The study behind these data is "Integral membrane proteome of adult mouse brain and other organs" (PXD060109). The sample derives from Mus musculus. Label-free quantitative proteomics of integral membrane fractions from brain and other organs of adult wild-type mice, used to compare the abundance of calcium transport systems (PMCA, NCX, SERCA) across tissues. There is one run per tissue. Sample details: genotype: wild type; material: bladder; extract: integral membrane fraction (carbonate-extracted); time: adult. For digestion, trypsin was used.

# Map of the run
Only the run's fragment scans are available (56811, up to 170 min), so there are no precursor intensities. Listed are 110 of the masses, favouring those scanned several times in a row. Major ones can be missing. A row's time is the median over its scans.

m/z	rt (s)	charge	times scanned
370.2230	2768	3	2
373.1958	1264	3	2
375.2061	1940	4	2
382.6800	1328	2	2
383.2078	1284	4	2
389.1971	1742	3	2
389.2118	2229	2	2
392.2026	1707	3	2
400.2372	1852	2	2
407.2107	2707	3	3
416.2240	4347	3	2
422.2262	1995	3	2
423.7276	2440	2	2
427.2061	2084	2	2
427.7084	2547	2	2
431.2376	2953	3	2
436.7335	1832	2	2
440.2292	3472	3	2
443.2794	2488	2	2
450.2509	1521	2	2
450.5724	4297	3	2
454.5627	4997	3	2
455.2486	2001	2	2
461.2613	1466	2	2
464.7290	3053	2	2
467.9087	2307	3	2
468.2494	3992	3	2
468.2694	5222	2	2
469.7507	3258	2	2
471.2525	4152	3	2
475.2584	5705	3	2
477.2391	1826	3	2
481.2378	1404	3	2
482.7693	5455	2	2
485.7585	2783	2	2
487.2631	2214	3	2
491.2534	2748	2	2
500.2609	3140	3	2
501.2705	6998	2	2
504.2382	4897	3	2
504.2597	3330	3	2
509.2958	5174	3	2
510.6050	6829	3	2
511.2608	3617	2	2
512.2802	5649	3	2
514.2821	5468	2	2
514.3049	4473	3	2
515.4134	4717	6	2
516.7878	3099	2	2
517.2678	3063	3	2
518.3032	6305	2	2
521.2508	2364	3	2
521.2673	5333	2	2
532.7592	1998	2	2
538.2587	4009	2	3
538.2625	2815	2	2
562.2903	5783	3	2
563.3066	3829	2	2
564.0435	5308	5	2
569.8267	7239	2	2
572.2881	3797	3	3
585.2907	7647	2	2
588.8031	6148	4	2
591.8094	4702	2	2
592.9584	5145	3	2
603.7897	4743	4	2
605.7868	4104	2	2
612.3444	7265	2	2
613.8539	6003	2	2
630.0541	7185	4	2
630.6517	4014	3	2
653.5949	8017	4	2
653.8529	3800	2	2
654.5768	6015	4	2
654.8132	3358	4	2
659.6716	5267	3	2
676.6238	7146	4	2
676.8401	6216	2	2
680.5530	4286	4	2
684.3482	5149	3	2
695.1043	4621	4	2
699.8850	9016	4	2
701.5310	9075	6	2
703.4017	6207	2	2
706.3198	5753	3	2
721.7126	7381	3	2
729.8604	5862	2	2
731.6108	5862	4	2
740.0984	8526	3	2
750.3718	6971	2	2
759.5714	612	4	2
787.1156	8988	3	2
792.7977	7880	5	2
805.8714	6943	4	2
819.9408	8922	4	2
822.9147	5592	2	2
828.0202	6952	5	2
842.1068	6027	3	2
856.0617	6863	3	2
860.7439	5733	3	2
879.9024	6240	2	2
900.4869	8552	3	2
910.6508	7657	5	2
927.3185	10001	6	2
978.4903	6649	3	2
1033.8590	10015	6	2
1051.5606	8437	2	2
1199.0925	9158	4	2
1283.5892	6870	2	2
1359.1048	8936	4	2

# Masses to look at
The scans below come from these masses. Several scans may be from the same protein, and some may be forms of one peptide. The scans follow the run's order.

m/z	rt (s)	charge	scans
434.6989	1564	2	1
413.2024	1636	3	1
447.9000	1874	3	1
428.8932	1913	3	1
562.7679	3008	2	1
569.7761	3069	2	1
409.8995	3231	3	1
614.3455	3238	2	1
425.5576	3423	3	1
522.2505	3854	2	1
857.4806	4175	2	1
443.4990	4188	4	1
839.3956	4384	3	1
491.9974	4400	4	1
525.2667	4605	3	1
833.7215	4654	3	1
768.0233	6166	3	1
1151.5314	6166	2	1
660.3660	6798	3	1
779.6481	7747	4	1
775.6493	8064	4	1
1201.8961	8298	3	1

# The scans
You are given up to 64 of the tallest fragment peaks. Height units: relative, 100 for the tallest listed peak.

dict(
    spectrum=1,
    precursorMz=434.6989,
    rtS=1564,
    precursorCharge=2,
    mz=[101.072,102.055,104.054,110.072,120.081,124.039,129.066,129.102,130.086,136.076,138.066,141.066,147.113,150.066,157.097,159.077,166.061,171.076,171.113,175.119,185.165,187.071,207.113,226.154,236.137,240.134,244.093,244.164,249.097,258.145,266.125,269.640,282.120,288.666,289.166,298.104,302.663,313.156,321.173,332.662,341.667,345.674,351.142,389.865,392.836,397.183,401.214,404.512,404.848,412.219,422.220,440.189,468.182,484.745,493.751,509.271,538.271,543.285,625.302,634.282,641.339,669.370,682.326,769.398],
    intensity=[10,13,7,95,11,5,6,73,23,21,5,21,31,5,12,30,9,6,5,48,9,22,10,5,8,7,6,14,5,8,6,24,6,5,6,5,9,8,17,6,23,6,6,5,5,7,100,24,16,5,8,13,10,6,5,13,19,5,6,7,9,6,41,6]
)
Best match: GEGSHPER (0.95)
Protein: Filamin-C (Flnc, Q8VHX6)
Annotation: 102.055 imm E, 110.072 imm H, 159.077 a2+, 175.119 y1+, 187.071 b2+, 244.093 b3+, 269.640 y4++, 282.120 int GSH, 313.156 y5++, 332.662 y6-H2O++, 341.667 y6++, 397.183 y7-H2O++, 401.214 y3+, 440.189 a5+, 468.182 b5+, 538.271 y4+, 625.302 y5+, 682.326 y6+

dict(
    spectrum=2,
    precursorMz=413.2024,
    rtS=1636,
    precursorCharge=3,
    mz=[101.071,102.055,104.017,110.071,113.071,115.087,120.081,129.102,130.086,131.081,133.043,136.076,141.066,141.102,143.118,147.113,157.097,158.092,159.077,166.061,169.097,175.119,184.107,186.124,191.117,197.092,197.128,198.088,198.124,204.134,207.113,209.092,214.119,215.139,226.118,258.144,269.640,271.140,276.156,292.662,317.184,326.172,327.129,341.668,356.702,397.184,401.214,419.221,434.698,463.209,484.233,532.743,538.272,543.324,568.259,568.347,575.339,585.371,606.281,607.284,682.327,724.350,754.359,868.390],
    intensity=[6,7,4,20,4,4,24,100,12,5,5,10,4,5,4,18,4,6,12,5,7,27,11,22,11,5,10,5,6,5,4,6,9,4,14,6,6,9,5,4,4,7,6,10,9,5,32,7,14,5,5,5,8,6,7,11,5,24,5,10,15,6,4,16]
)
Relative to scan 1, the neutral mass is about 369.20 Da heavier. The peaks in common include scan 1's y1+, y3+, y4+, y4++, y6+ and y6++.
Best match: (cam)-VNVGEGSHPER (0.75); else VNVGE(cam)GSHPER (0.10); else something else (0.15)
The fragments leave the site open.
Protein: Filamin-C (Flnc, Q8VHX6)
Annotation for the first candidate: 102.055 imm E, 110.071 imm H, 129.102 a1+, 157.097 b1+, 158.092 y1-NH3+, 175.119 y1+, 186.124 int NV-CO, 214.119 int NV, 269.640 y4++, 271.140 b2+, 341.668 y6++, 397.184 y7-H2O++, 401.214 y3+, 434.698 y8++, 484.233 y9++, 532.743 y10-NH3++, 538.272 y4+, 682.327 y6+, 868.390 y8+

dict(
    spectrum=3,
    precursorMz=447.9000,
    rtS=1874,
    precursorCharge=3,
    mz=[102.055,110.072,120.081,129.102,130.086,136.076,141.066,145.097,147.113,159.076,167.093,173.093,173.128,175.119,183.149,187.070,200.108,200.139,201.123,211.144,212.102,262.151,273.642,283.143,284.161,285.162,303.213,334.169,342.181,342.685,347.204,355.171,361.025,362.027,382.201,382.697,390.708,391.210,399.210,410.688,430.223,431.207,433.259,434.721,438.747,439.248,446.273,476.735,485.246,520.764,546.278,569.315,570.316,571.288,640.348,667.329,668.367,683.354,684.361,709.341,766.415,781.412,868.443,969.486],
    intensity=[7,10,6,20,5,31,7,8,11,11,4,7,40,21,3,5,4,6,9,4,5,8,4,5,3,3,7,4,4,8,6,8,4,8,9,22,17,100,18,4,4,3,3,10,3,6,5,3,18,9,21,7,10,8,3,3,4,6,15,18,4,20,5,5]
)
Best match: SLTATGGNH(cam)VTAR (0.90)
Protein: Filamin-C (Flnc, Q8VHX6)
Annotation: 110.072 imm H, 173.128 a2+, 175.119 y1+, 201.123 b2+, 284.161 b3-H2O+, 347.204 y3+, 434.721 y8++, 446.273 y4+, 476.735 y9-NH3++, 485.246 y9++, 520.764 y10++, 571.288 y11++, 640.348 y5+, 868.443 y8+, 969.486 y9+

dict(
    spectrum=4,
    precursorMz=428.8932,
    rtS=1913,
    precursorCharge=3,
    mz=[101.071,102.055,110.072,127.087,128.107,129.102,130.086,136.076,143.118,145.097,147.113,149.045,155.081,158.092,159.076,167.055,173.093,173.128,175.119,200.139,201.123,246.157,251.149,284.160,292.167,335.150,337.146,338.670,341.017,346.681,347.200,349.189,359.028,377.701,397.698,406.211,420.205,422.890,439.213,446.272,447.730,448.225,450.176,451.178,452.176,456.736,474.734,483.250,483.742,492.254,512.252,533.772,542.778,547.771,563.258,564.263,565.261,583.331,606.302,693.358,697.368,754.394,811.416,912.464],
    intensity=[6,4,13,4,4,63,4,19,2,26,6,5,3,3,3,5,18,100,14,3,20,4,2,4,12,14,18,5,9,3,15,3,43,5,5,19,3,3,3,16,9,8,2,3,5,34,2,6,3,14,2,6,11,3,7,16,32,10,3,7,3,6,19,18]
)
Relative to scan 3, the neutral mass is about 57.02 Da lighter. The peaks in common include that scan's b2+, y1+, y3+ and y4+. Shifted by that mass, divided by the ion's charge: scan 3's y5+ to 583.331, y8+ to 811.416, y8++ to 406.211, y9+ to 912.464, y9++ to 456.736.
Best match: SLTATGGNHVTAR (0.99)
Protein: Filamin-C (Flnc, Q8VHX6)
Annotation: 110.072 imm H, 145.097 int TA-CO, 155.081 int TA-H2O, 158.092 y1-NH3+, 159.076 int TG, 173.093 int TA, 173.128 a2+, 175.119 y1+, 201.123 b2+, 246.157 y2+, 284.160 b3-H2O+, 292.167 y5++, 347.200 y3+, 349.189 y6++, 377.701 y7++, 397.698 y8-NH3++, 406.211 y8++, 420.205 b9++, 422.890 p-H2O+++, 446.272 y4+, 447.730 y9-H2O++, 448.225 y9-NH3++, 456.736 y9++, 483.250 y10-H2O++, 483.742 y10-NH3++, 492.254 y10++, 533.772 y11-H2O++, 542.778 y11++, 583.331 y5+, 697.368 y6+, 754.394 y7+, 811.416 y8+, 912.464 y9+

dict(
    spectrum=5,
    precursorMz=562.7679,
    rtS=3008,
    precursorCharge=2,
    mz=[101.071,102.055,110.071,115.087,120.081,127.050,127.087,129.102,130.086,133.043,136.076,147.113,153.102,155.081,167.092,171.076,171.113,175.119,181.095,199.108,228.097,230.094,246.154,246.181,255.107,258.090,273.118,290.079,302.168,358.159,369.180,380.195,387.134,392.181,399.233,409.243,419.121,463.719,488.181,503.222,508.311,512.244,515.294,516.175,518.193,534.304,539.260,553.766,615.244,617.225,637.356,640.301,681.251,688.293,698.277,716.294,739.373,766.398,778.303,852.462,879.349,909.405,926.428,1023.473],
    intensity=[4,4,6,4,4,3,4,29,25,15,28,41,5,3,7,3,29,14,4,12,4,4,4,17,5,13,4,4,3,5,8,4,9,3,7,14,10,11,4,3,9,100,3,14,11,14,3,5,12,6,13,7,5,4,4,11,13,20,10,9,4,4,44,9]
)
Best match: TPC(cam)EEVYVK (0.99)
Protein: Filamin-C (Flnc, Q8VHX6)
Annotation: 102.055 imm E, 129.102 y1-H2O+, 130.086 y1-NH3+, 133.043 imm C(cam), 136.076 imm Y, 147.113 y1+, 171.113 a2+, 181.095 b2-H2O+, 199.108 b2+, 230.094 int PC(cam)-CO, 246.181 y2+, 258.090 int PC(cam), 290.079 int C(cam)E, 358.159 int EEV, 387.134 int PC(cam)E, 392.181 int EVY, 409.243 y3+, 419.121 int C(cam)EE, 463.719 y7++, 488.181 b4+, 508.311 y4+, 512.244 y8++, 516.175 int PC(cam)EE, 518.193 int C(cam)EEV, 553.766 p-H2O++, 615.244 int PC(cam)EEV, 617.225 b5+, 637.356 y5+, 688.293 a6+, 698.277 b6-H2O+, 716.294 b6+, 766.398 y6+, 778.303 int PC(cam)EEVY, 879.349 b7+, 909.405 y7-NH3+, 926.428 y7+, 1023.473 y8+

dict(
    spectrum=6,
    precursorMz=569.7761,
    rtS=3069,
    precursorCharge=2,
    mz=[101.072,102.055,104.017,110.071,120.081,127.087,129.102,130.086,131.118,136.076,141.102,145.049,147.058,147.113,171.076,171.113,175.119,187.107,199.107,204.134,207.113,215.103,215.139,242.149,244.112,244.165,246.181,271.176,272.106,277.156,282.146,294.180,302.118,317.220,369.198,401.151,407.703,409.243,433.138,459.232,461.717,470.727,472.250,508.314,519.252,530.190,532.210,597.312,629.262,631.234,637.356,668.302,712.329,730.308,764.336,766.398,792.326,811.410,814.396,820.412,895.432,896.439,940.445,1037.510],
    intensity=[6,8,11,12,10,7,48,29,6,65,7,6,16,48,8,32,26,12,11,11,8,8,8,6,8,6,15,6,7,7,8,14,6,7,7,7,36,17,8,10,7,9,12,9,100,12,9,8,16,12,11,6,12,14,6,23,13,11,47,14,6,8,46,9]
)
Compared with scan 5, the neutral mass is about 14.02 Da heavier. Shared peaks include that scan's b2+, y1+, y2+, y3+, y4+, y5+ and y6+. Moved by the same mass, divided by the ion's charge: that scan's b5+ to 631.234, b6+ to 730.308, y7+ to 940.445, y7++ to 470.727, y8++ to 519.252.
Best match: TPC(pam)EEVYVK (0.75); else something else (0.25)
Protein: Filamin-C (Flnc, Q8VHX6), if the peptide is right
Annotation: 102.055 imm E, 129.102 y1-H2O+, 130.086 y1-NH3+, 136.076 imm Y, 147.113 y1+, 171.113 a2+, 199.107 b2+, 244.112 int PC(pam)-CO, 246.181 y2+, 272.106 int PC(pam), 401.151 int PC(pam)E, 409.243 y3+, 433.138 int C(pam)EE, 461.717 y7-H2O++, 470.727 y7++, 508.314 y4+, 519.252 y8++, 530.190 int PC(pam)EE, 532.210 int C(pam)EEV, 629.262 int PC(pam)EEV, 631.234 b5+, 637.356 y5+, 730.308 b6+, 766.398 y6+, 792.326 int PC(pam)EEVY, 940.445 y7+

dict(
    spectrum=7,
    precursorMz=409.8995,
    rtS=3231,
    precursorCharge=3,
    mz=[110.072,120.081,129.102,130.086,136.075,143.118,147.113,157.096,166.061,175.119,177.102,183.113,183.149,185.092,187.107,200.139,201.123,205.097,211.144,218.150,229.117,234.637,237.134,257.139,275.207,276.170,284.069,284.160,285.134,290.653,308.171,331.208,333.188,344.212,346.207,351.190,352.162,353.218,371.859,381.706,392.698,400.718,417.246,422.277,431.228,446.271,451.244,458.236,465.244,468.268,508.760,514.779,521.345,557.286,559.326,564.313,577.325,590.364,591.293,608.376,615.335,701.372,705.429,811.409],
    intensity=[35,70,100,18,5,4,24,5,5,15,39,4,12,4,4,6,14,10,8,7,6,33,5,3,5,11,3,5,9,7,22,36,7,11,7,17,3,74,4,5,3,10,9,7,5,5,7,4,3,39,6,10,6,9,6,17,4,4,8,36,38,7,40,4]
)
Best match: AKLDVHFAGAAK (0.99)
Protein: Filamin-C (Flnc, Q8VHX6)
Annotation: 110.072 imm H, 120.081 imm F, 129.102 y1-H2O+, 130.086 y1-NH3+, 147.113 y1+, 183.113 b2-NH3+, 200.139 b2+, 201.123 y2-NH3+, 218.150 y2+, 346.207 y4+, 351.190 y7++, 352.162 int DVH, 417.246 y5+, 458.236 y9++, 465.244 int LDVH, 514.779 y10++, 564.313 y6+, 701.372 y7+

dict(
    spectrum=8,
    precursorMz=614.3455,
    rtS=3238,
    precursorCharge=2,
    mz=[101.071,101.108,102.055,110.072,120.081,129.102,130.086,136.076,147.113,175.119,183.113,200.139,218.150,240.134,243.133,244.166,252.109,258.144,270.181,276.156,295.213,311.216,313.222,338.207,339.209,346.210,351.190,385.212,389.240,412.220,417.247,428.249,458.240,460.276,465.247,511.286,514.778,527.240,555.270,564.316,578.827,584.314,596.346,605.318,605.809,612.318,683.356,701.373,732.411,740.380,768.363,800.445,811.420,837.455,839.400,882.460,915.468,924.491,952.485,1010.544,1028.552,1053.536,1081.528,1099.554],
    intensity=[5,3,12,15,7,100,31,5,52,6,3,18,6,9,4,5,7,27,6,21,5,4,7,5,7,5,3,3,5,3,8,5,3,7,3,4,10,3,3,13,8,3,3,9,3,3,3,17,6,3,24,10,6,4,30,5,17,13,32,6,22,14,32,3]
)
Same neutral mass as scan 7, in a different charge state and at about the same time. Shared peaks include that scan's y2+, y4+, y5+, y6+, y7+, y7++, y9++ and y10++.
Best match: AKLDVHFAGAAK (0.99)
Protein: Filamin-C (Flnc, Q8VHX6)
Annotation: 101.108 imm K, 110.072 imm H, 120.081 imm F, 129.102 y1-H2O+, 130.086 y1-NH3+, 147.113 y1+, 183.113 b2-NH3+, 200.139 b2+, 218.150 y2+, 295.213 b3-H2O+, 313.222 b3+, 346.210 y4+, 351.190 y7++, 417.247 y5+, 428.249 b4+, 458.240 y9++, 465.247 int LDVH, 514.778 y10++, 564.316 y6+, 578.827 y11++, 701.373 y7+, 800.445 y8+, 915.468 y9+, 1010.544 b10+, 1028.552 y10+

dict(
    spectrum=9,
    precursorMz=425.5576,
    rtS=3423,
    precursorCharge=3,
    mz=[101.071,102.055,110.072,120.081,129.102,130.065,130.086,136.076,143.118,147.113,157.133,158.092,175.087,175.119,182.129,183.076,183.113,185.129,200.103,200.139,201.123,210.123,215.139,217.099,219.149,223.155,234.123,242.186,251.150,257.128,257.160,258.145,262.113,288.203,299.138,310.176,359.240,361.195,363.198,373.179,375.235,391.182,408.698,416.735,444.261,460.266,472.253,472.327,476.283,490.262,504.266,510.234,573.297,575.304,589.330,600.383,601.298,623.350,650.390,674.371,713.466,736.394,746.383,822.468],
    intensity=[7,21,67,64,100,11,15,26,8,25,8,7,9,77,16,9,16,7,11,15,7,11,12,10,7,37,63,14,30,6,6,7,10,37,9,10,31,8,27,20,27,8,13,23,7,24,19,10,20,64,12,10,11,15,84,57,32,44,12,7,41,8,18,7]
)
Best match: RDTVEVALEDK (0.90)
Protein: Filamin-C (Flnc, Q8VHX6)
Annotation: 102.055 imm E, 129.102 y1-H2O+, 130.086 y1-NH3+, 147.113 y1+, 373.179 b3+, 391.182 y3+, 472.253 b4+, 504.266 y4+, 573.297 a5+, 575.304 y5+, 601.298 b5+, 674.371 y6+

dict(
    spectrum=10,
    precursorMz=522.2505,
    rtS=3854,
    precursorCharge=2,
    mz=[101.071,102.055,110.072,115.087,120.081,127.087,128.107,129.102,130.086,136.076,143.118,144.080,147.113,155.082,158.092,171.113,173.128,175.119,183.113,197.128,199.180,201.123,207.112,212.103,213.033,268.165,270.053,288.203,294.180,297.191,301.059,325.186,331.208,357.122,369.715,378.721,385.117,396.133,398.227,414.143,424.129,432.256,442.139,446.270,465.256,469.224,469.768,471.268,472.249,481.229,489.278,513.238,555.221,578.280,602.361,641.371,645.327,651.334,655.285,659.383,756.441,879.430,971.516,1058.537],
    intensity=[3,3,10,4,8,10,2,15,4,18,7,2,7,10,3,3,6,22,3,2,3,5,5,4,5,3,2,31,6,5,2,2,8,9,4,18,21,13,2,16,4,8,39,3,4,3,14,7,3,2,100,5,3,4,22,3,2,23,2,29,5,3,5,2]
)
Best match: C(pyrocam)SGPGLGTGVR (0.75); else something else (0.25)
Protein: Filamin-C (Flnc, Q8VHX6), if the peptide is right
Annotation: 127.087 int GP-CO, 143.118 int GL-CO, 155.082 int GP, 158.092 y1-NH3+, 171.113 int GL, 175.119 y1+, 212.103 int GPG, 213.033 b2-H2O+, 268.165 int PGL, 270.053 b3-H2O+, 325.186 int GPGL, 331.208 y3+, 357.122 a4+, 369.715 y8-H2O++, 378.721 y8++, 385.117 b4+, 398.227 y9-H2O++, 414.143 a5+, 424.129 b5-H2O+, 432.256 y4+, 442.139 b5+, 471.268 y5-H2O+, 472.249 y5-NH3+, 489.278 y5+, 555.221 b6+, 602.361 y6+, 641.371 y7-H2O+, 659.383 y7+, 756.441 y8+

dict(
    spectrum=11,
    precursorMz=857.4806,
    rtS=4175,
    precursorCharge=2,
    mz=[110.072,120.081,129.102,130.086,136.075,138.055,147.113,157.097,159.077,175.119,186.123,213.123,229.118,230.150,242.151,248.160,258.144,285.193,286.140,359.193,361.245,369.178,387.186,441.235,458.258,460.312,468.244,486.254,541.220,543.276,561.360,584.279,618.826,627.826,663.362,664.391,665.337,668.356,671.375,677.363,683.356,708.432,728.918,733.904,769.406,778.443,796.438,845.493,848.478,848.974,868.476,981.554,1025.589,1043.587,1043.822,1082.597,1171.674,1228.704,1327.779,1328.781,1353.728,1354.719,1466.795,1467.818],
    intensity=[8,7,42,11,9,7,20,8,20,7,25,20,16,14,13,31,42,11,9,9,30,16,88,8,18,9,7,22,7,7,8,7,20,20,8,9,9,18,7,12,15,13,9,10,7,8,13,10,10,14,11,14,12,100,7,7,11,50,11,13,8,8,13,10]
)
Best match: TGVEVGKPTHFTVLTK (0.99)
Protein: Filamin-C (Flnc, Q8VHX6)
Annotation: 110.072 imm H, 120.081 imm F, 129.102 y1-H2O+, 130.086 y1-NH3+, 147.113 y1+, 157.097 int GV, 159.077 b2+, 186.123 int GK, 229.118 int VE, 230.150 a3+, 248.160 y2+, 258.144 b3+, 285.193 int VGK, 286.140 int GVE, 359.193 a4+, 361.245 y3+, 369.178 b4-H2O+, 387.186 b4+, 458.258 a5+, 460.312 y4+, 468.244 b5-H2O+, 486.254 b5+, 543.276 b6+, 561.360 y5+, 584.279 int PTHFT, 618.826 b12-H2O++, 627.826 b12++, 664.391 y12++, 668.356 b13-H2O++, 671.375 b7+, 677.363 b13++, 683.356 int PTHFTV, 708.432 y6+, 728.918 y13++, 733.904 b14++, 778.443 y14++, 845.493 y7+, 848.478 p-H2O++, 848.974 p-NH3++, 1025.589 y9-H2O+, 1043.587 y9+, 1171.674 y10+, 1228.704 y11+, 1327.779 y12+, 1328.781 y12+ isotope, 1353.728 b13+, 1466.795 b14+

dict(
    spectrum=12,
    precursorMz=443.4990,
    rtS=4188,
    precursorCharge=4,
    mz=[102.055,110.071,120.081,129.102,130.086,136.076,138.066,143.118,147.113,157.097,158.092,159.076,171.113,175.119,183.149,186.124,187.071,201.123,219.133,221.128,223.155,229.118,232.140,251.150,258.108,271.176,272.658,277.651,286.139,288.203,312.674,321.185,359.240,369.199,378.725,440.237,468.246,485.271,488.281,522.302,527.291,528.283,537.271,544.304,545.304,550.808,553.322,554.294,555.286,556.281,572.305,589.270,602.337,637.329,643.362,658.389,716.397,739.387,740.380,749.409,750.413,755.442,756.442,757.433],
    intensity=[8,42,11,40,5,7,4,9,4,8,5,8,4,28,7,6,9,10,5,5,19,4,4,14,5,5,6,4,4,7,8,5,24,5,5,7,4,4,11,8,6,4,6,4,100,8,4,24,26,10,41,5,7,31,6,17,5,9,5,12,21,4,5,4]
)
Best match: TGVEVGKPTH(cam)FTVLTK (0.30); else something else (0.70)
Protein: Filamin-C (Flnc, Q8VHX6), if the peptide is right
Annotation: 102.055 imm E, 110.071 imm H, 120.081 imm F, 129.102 y1-H2O+, 130.086 y1-NH3+, 147.113 y1+, 159.076 b2+, 468.246 b5-H2O+, 550.808 y9++, 643.362 y11++, 750.413 b8-H2O+, 757.433 y13++

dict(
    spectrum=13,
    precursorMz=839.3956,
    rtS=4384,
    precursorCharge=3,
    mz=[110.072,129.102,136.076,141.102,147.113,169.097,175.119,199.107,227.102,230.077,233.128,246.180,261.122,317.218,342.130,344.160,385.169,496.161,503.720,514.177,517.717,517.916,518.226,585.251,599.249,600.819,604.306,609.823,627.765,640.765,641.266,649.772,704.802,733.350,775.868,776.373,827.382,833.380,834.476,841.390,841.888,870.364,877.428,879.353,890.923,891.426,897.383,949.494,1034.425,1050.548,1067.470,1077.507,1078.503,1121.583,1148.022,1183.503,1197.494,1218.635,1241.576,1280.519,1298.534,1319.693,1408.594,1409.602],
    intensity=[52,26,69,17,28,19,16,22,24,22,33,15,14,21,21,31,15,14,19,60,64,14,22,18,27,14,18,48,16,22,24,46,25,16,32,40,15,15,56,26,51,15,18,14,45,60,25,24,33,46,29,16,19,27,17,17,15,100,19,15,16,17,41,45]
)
Best match: DNGDGTHTVHYTPATDGPYTVAVK (0.99)
Protein: Filamin-C (Flnc, Q8VHX6)
Annotation: 110.072 imm H, 129.102 y1-H2O+, 136.076 imm Y, 141.102 int PA-CO, 147.113 y1+, 169.097 int PA, 199.107 int TP, 230.077 b2+, 233.128 int PY-CO, 246.180 y2+, 261.122 int PY, 317.218 y3+, 385.169 int PATD, 517.717 b10++, 599.249 b11++, 600.819 y12-H2O++, 609.823 y12++, 640.765 b12-H2O++, 641.266 b12-NH3++, 649.772 b12++, 833.380 p-H2O+++, 834.476 y8+, 870.364 b17++, 879.353 b9-H2O+, 949.494 y9+, 1034.425 b10+, 1050.548 y10+, 1121.583 y11+, 1197.494 b11+, 1218.635 y12+, 1280.519 b12-H2O+, 1298.534 b12+, 1319.693 y13+

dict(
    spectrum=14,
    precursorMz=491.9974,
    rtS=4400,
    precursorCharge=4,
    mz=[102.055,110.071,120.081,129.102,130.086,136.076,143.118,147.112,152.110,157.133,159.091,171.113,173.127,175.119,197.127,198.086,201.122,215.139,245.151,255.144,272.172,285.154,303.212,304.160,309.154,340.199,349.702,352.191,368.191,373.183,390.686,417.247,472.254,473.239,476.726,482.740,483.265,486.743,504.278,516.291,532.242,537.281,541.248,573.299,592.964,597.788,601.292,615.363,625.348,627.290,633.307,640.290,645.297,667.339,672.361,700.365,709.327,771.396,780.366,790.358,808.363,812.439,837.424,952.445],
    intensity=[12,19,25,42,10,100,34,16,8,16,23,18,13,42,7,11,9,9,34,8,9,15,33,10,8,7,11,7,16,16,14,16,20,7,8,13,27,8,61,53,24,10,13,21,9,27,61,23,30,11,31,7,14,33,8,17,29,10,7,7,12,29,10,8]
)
Relative to scan 9, this peptide measures about 690.31 Da heavier. Shared peaks include that scan's b3+, b4+ and b5+. Shifted by that mass: that scan's y1+ to 837.424 (y7+ here).
Best match: RDTVEVALEDKGDNTFR (0.99)
Protein: Filamin-C (Flnc, Q8VHX6)
Annotation: 102.055 imm E, 120.081 imm F, 175.119 y1+, 373.183 b3+, 472.254 b4+, 476.726 y8++, 532.242 y9-H2O++, 537.281 y4+, 541.248 y9++, 573.299 a5+, 597.788 y10++, 601.292 b5+, 633.307 y11++, 700.365 b6+, 709.327 y6+, 771.396 b7+, 837.424 y7+, 952.445 y8+

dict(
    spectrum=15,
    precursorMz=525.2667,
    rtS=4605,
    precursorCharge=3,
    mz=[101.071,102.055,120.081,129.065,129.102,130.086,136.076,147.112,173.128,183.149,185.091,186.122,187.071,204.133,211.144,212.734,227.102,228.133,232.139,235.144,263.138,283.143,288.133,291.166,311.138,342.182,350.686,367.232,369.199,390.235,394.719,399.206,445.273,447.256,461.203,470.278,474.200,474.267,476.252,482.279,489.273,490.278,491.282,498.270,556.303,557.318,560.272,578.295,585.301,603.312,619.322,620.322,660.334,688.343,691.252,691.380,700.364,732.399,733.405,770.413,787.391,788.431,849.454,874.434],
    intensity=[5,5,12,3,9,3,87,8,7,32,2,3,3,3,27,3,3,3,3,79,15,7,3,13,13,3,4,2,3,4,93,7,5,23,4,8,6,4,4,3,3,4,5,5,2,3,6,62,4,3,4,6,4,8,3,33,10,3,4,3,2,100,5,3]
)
Best match: SPFEVQVSPEAGAQK (0.90)
Protein: Filamin-C (Flnc, Q8VHX6)
Annotation: 101.071 imm Q, 102.055 imm E, 120.081 imm F, 129.102 y1-H2O+, 130.086 y1-NH3+, 147.112 y1+, 185.091 b2+, 350.686 y7++, 461.203 b4+, 474.267 y5+, 560.272 b5+, 585.301 y6-H2O+, 603.312 y6+, 700.364 y7+, 787.391 b7+, 874.434 b8+
Likely interfering peptide: VYPLMGVSGK, charge 2, m/z 525.79; its peaks: 204.133 y2+, 263.138 b2+, 291.166 y3+, 390.235 y4+, 447.256 y5+, 578.295 y6+, 691.380 y7+, 788.431 y8+

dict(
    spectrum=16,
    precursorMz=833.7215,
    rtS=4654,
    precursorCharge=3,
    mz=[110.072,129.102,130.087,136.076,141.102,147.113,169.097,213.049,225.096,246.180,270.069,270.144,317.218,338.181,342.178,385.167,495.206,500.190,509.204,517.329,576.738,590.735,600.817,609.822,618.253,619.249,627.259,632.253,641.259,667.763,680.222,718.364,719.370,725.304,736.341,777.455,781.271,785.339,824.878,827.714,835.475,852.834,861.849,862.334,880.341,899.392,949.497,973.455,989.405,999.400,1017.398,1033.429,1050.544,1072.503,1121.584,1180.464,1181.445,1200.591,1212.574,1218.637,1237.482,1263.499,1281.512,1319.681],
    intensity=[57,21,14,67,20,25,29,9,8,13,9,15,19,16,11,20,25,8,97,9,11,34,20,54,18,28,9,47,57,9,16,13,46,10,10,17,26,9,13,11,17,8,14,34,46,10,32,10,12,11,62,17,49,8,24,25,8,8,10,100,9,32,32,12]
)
Against scan 13, the neutral mass is about 17.02 Da lighter. Shared peaks include scan 13's y2+, y3+, y9+, y10+, y11+, y12+, y12++ and y13+. Shifted by that mass, divided by the ion's charge: scan 13's b2+ to 213.049, b10+ to 1017.398, b10++ to 509.204, b11+ to 1180.464, b11++ to 590.735.
Best match: DN(-nh3)GDGTHTVHYTPATDGPYTVAVK (0.70); else something else (0.30)
Protein: Filamin-C (Flnc, Q8VHX6), if the peptide is right
Annotation: 110.072 imm H, 129.102 y1-H2O+, 130.087 y1-NH3+, 136.076 imm Y, 141.102 int PA-CO, 147.113 y1+, 169.097 int PA, 213.049 b2+, 246.180 y2+, 270.069 b3+, 270.144 int TPA, 317.218 y3+, 338.181 int HTV, 509.204 b10++, 517.329 y5+, 590.735 b11++, 600.817 y12-H2O++, 609.822 y12++, 632.253 b12-H2O++, 641.259 b12++, 680.222 b7+, 725.304 b14++, 777.455 y7+, 781.271 b8+, 827.714 p-H2O+++, 861.849 b17++, 862.334 b9-H2O+, 880.341 b9+, 949.497 y9+, 989.405 a10+, 1017.398 b10+, 1033.429 b20-H2O++, 1050.544 y10+, 1121.584 y11+, 1180.464 b11+, 1218.637 y12+, 1263.499 b12-H2O+, 1281.512 b12+, 1319.681 y13+

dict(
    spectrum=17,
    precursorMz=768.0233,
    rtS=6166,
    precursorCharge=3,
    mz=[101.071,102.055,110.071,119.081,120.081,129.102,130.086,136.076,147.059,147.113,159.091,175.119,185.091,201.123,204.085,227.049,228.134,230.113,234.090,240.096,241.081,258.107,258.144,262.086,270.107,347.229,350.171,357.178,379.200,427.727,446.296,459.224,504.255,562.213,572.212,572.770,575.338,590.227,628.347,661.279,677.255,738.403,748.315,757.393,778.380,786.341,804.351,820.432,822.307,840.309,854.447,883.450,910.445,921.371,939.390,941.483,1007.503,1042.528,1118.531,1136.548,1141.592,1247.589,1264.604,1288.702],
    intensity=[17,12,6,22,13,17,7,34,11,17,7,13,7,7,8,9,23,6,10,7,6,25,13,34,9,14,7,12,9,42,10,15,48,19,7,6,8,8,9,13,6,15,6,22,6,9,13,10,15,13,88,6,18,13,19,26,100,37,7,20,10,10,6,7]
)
Best match: DGSC(pam)GVSYVVQEPGDYEVSIK (0.65); else something else (0.35)
Protein: Filamin-C (Flnc, Q8VHX6), if the peptide is right
Annotation: 101.071 imm Q, 102.055 imm E, 129.102 y1-H2O+, 130.086 y1-NH3+, 136.076 imm Y, 147.113 y1+, 270.107 int PGD, 347.229 y3+, 350.171 int VSY, 357.178 int VQE, 446.296 y4+, 504.255 y9++, 562.213 int PGDYE, 572.212 b6-H2O+, 575.338 y5+, 590.227 b6+, 661.279 int PGDYEV, 677.255 b7+, 738.403 y6+, 822.307 b8-H2O+, 910.445 y8+, 921.371 b9-H2O+, 939.390 b9+, 1007.503 y9+, 1118.531 y10-H2O+, 1136.548 y10+, 1247.589 y11-NH3+, 1264.604 y11+

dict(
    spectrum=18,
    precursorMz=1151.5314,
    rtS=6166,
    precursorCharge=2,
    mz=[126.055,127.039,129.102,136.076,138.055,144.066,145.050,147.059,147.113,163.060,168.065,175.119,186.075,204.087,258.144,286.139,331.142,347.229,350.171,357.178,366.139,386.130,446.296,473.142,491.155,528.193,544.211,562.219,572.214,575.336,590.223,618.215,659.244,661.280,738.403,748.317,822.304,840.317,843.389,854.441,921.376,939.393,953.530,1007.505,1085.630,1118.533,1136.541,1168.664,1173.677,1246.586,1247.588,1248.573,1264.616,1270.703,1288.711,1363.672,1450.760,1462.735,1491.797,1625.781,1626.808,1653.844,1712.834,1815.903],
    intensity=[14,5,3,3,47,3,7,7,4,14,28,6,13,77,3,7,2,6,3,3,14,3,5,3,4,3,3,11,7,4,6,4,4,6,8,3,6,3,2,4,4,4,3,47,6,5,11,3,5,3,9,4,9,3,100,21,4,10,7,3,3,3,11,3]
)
Best match: DGSC(pam)GVSYVVQEPGDYEVSIK (0.70); else something else (0.30)
Protein: Filamin-C (Flnc, Q8VHX6), if the peptide is right
Annotation: 129.102 y1-H2O+, 136.076 imm Y, 147.113 y1+, 331.142 int C(pam)GV, 347.229 y3+, 350.171 int VSY, 357.178 int VQE, 446.296 y4+, 473.142 b5-H2O+, 491.155 b5+, 572.214 b6-H2O+, 575.336 y5+, 590.223 b6+, 659.244 b7-H2O+, 661.280 int PGDYEV, 738.403 y6+, 822.304 b8-H2O+, 840.317 b8+, 921.376 b9-H2O+, 939.393 b9+, 1007.505 y9+, 1118.533 y10-H2O+, 1136.541 y10+, 1246.586 y11-H2O+, 1247.588 y11-NH3+, 1264.616 y11+, 1363.672 y12+, 1462.735 y13+, 1712.834 y15+

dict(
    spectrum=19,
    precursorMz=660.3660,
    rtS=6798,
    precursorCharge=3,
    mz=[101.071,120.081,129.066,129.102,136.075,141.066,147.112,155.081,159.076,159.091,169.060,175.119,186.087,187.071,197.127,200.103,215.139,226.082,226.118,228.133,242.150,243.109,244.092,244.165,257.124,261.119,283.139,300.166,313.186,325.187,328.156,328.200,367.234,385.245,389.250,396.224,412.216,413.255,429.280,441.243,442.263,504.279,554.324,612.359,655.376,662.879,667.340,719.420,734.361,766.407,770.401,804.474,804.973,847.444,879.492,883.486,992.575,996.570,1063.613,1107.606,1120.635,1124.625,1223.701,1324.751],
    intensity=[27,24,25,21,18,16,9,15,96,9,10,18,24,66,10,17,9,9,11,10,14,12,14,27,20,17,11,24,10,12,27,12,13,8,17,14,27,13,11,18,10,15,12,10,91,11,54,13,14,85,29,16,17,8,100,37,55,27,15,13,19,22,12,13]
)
Best match: DAGQGLLTVQILDPEGKPK (0.99)
Protein: Filamin-C (Flnc, Q8VHX6)
Annotation: 101.071 imm Q, 129.102 y1-H2O+, 147.112 y1+, 159.076 a2+, 169.060 b2-H2O+, 187.071 b2+, 226.082 b3-H2O+, 243.109 int GQG, 244.092 b3+, 244.165 y2+, 385.245 int GLLT, 412.216 int PEGK, 429.280 y4+, 442.263 int LTVQ, 612.359 y11++, 655.376 y6+, 662.879 y12++, 719.420 y13++, 770.401 y7+, 804.474 y15++, 804.973 y15++ isotope, 883.486 y8+, 996.570 y9+, 1107.606 y10-NH3+, 1124.625 y10+, 1223.701 y11+, 1324.751 y12+
Likely interfering peptide: GAAGALLVYDITR, charge 2, m/z 660.37; its peaks: 129.066 b2+, 175.119 y1+, 200.103 b3+, 257.124 b4+, 389.250 y3+, 441.243 b6+, 504.279 y4+, 667.340 y5+, 766.407 y6+, 879.492 y7+, 992.575 y8+, 1063.613 y9+, 1120.635 y10+

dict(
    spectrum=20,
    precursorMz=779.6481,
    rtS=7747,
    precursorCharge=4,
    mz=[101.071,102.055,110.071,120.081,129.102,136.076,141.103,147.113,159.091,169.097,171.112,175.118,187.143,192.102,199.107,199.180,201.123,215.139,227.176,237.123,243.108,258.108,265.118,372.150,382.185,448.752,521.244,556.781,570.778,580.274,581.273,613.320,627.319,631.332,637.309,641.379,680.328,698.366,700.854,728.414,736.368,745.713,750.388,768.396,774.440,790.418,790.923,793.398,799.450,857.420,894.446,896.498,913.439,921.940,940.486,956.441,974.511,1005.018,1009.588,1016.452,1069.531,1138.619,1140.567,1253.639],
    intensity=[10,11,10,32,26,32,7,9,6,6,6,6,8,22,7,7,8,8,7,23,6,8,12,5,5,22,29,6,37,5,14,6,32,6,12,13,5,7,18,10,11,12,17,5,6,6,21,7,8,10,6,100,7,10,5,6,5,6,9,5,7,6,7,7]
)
Best match: YTPPGAGHYTIM(ox)VLFANQEIPASPFHIK (0.90)
Protein: Filamin-C (Flnc, Q8VHX6)
Annotation: 101.071 imm Q, 102.055 imm E, 110.071 imm H, 120.081 imm F, 129.102 y1-H2O+, 136.076 imm Y, 141.103 int PA-CO, 147.113 y1+, 169.097 int PA, 171.112 int TP-CO, 187.143 int TI-CO, 199.107 int TP, 215.139 int TI, 237.123 a2+, 243.108 int NQ, 258.108 int QE, 265.118 b2+, 372.150 int NQE, 382.185 b8-H2O++, 448.752 y8++, 570.778 b11-H2O++, 637.309 int PASPFH, 641.379 y5+, 728.414 y6+, 790.923 y14-H2O++, 799.450 y7+, 896.498 y8+, 1009.588 y9+, 1138.619 y10+, 1140.567 b11-H2O+

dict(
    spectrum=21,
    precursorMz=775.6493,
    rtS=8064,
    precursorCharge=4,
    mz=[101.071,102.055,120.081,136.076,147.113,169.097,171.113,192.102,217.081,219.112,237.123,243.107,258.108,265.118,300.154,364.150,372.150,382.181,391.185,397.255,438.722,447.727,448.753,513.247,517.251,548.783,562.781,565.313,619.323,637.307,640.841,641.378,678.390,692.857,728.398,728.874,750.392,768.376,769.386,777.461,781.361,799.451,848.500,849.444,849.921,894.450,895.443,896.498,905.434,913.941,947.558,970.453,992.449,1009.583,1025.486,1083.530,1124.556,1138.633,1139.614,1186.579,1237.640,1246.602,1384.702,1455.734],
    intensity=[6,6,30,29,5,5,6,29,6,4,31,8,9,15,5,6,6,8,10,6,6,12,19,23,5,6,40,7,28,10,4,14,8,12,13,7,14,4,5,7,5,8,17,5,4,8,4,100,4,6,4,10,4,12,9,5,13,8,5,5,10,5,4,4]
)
Relative to scan 20, this peptide measures about 16.00 Da lighter. Shared peaks include that scan's b2+, y1+, y5+, y7+, y8+, y8++, y9+ and y10+.
Best match: YTPPGAGHYTIMVLFANQEIPASPFHIK (0.90)
Protein: Filamin-C (Flnc, Q8VHX6)
Annotation: 101.071 imm Q, 102.055 imm E, 120.081 imm F, 136.076 imm Y, 147.113 y1+, 169.097 int PA, 219.112 int FA, 237.123 a2+, 243.107 int NQ, 258.108 int QE, 265.118 b2+, 372.150 int NQE, 382.181 b8-H2O++, 391.185 b8++, 397.255 y3+, 448.753 y8++, 517.251 int PPGAGH, 637.307 int PASPFH, 641.378 y5+, 781.361 b8+, 799.451 y7+, 896.498 y8+, 1009.583 y9+, 1138.633 y10+, 1186.579 b22++
Likely interfering peptide: QGQYSPM(ox)AIEEQVAVIYAGVR, charge 3, m/z 775.72; its peaks: 565.313 y5+, 678.390 y6+, 777.461 y7+, 848.500 y8+, 992.449 b9+

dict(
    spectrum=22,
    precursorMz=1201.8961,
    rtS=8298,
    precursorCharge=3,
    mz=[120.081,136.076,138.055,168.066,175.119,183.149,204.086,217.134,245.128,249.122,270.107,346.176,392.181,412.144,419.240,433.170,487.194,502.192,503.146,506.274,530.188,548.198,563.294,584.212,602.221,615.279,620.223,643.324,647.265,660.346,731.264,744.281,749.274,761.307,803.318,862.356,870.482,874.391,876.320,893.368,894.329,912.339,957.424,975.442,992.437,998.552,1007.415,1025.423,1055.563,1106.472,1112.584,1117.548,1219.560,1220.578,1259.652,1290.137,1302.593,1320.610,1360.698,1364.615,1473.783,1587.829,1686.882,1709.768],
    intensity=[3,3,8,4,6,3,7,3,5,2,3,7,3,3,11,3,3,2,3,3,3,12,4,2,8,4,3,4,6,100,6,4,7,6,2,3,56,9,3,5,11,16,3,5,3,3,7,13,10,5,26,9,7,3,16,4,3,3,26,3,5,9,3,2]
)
Best match: DGSC(cam)TVEYIPFTPGDYDVNITFGGQPIPGSPFR (0.99)
Protein: Filamin-C (Flnc, Q8VHX6)
Annotation: 120.081 imm F, 136.076 imm Y, 175.119 y1+, 245.128 y4-NH3++, 249.122 int FT, 270.107 int PGD, 346.176 int PFT, 392.181 int VEY, 419.240 y3+, 433.170 int PGDY, 506.274 y4+, 548.198 int PGDYD, 563.294 y5+, 602.221 b6-H2O+, 615.279 int PFTPGD, 643.324 y6-NH3+, 647.265 int PGDYDV, 660.346 y6+, 731.264 b7-H2O+, 749.274 b7+, 870.482 y8+, 894.329 b8-H2O+, 912.339 b8+, 1007.415 b9-H2O+, 1025.423 b9+, 1055.563 y10+, 1112.584 y11+, 1117.548 y21++, 1259.652 y12+, 1290.137 y24++, 1360.698 y13+, 1473.783 y14+, 1587.829 y15+, 1686.882 y16+

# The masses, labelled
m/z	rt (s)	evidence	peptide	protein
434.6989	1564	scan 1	GEGSHPER	Flnc
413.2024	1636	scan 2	(cam)-VNVGEGSHPER (site uncertain)	Flnc
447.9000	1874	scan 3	SLTATGGNH(cam)VTAR	Flnc
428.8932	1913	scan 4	SLTATGGNHVTAR	Flnc
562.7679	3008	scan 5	TPC(cam)EEVYVK	Flnc
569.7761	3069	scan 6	TPC(pam)EEVYVK (uncertain)	Flnc, if the peptide is right
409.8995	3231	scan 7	AKLDVHFAGAAK	Flnc
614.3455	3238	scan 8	AKLDVHFAGAAK	Flnc
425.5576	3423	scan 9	RDTVEVALEDK	Flnc
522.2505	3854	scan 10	C(pyrocam)SGPGLGTGVR (uncertain)	Flnc, if the peptide is right
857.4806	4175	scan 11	TGVEVGKPTHFTVLTK	Flnc
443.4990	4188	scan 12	TGVEVGKPTH(cam)FTVLTK (only a guess)	Flnc, if the peptide is right
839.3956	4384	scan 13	DNGDGTHTVHYTPATDGPYTVAVK	Flnc
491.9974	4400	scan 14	RDTVEVALEDKGDNTFR	Flnc
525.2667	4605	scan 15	SPFEVQVSPEAGAQK	Flnc
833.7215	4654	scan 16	DN(-nh3)GDGTHTVHYTPATDGPYTVAVK (uncertain)	Flnc, if the peptide is right
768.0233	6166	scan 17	DGSC(pam)GVSYVVQEPGDYEVSIK (uncertain)	Flnc, if the peptide is right
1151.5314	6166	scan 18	DGSC(pam)GVSYVVQEPGDYEVSIK (uncertain)	Flnc, if the peptide is right
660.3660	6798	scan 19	DAGQGLLTVQILDPEGKPK	Flnc
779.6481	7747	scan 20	YTPPGAGHYTIM(ox)VLFANQEIPASPFHIK	Flnc
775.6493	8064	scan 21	YTPPGAGHYTIMVLFANQEIPASPFHIK	Flnc
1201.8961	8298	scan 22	DGSC(cam)TVEYIPFTPGDYDVNITFGGQPIPGSPFR	Flnc

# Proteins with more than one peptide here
- Scans 1, 2, 3, 4, 5, 7, 8, 9, 11, 13, 14, 15, 19, 20, 21 and 22: 13 peptides of Filamin-C (Flnc, Q8VHX6). These scans cover residues 422-438, 560-574, 757-767, 834-861, 881-896, 901-912, 1280-1292, 1403-1435, 1496-1519, 1569-1587 and 2678-2686 of its 2726 residues. Scans 6, 10, 12, 16, 17 and 18 may belong here too.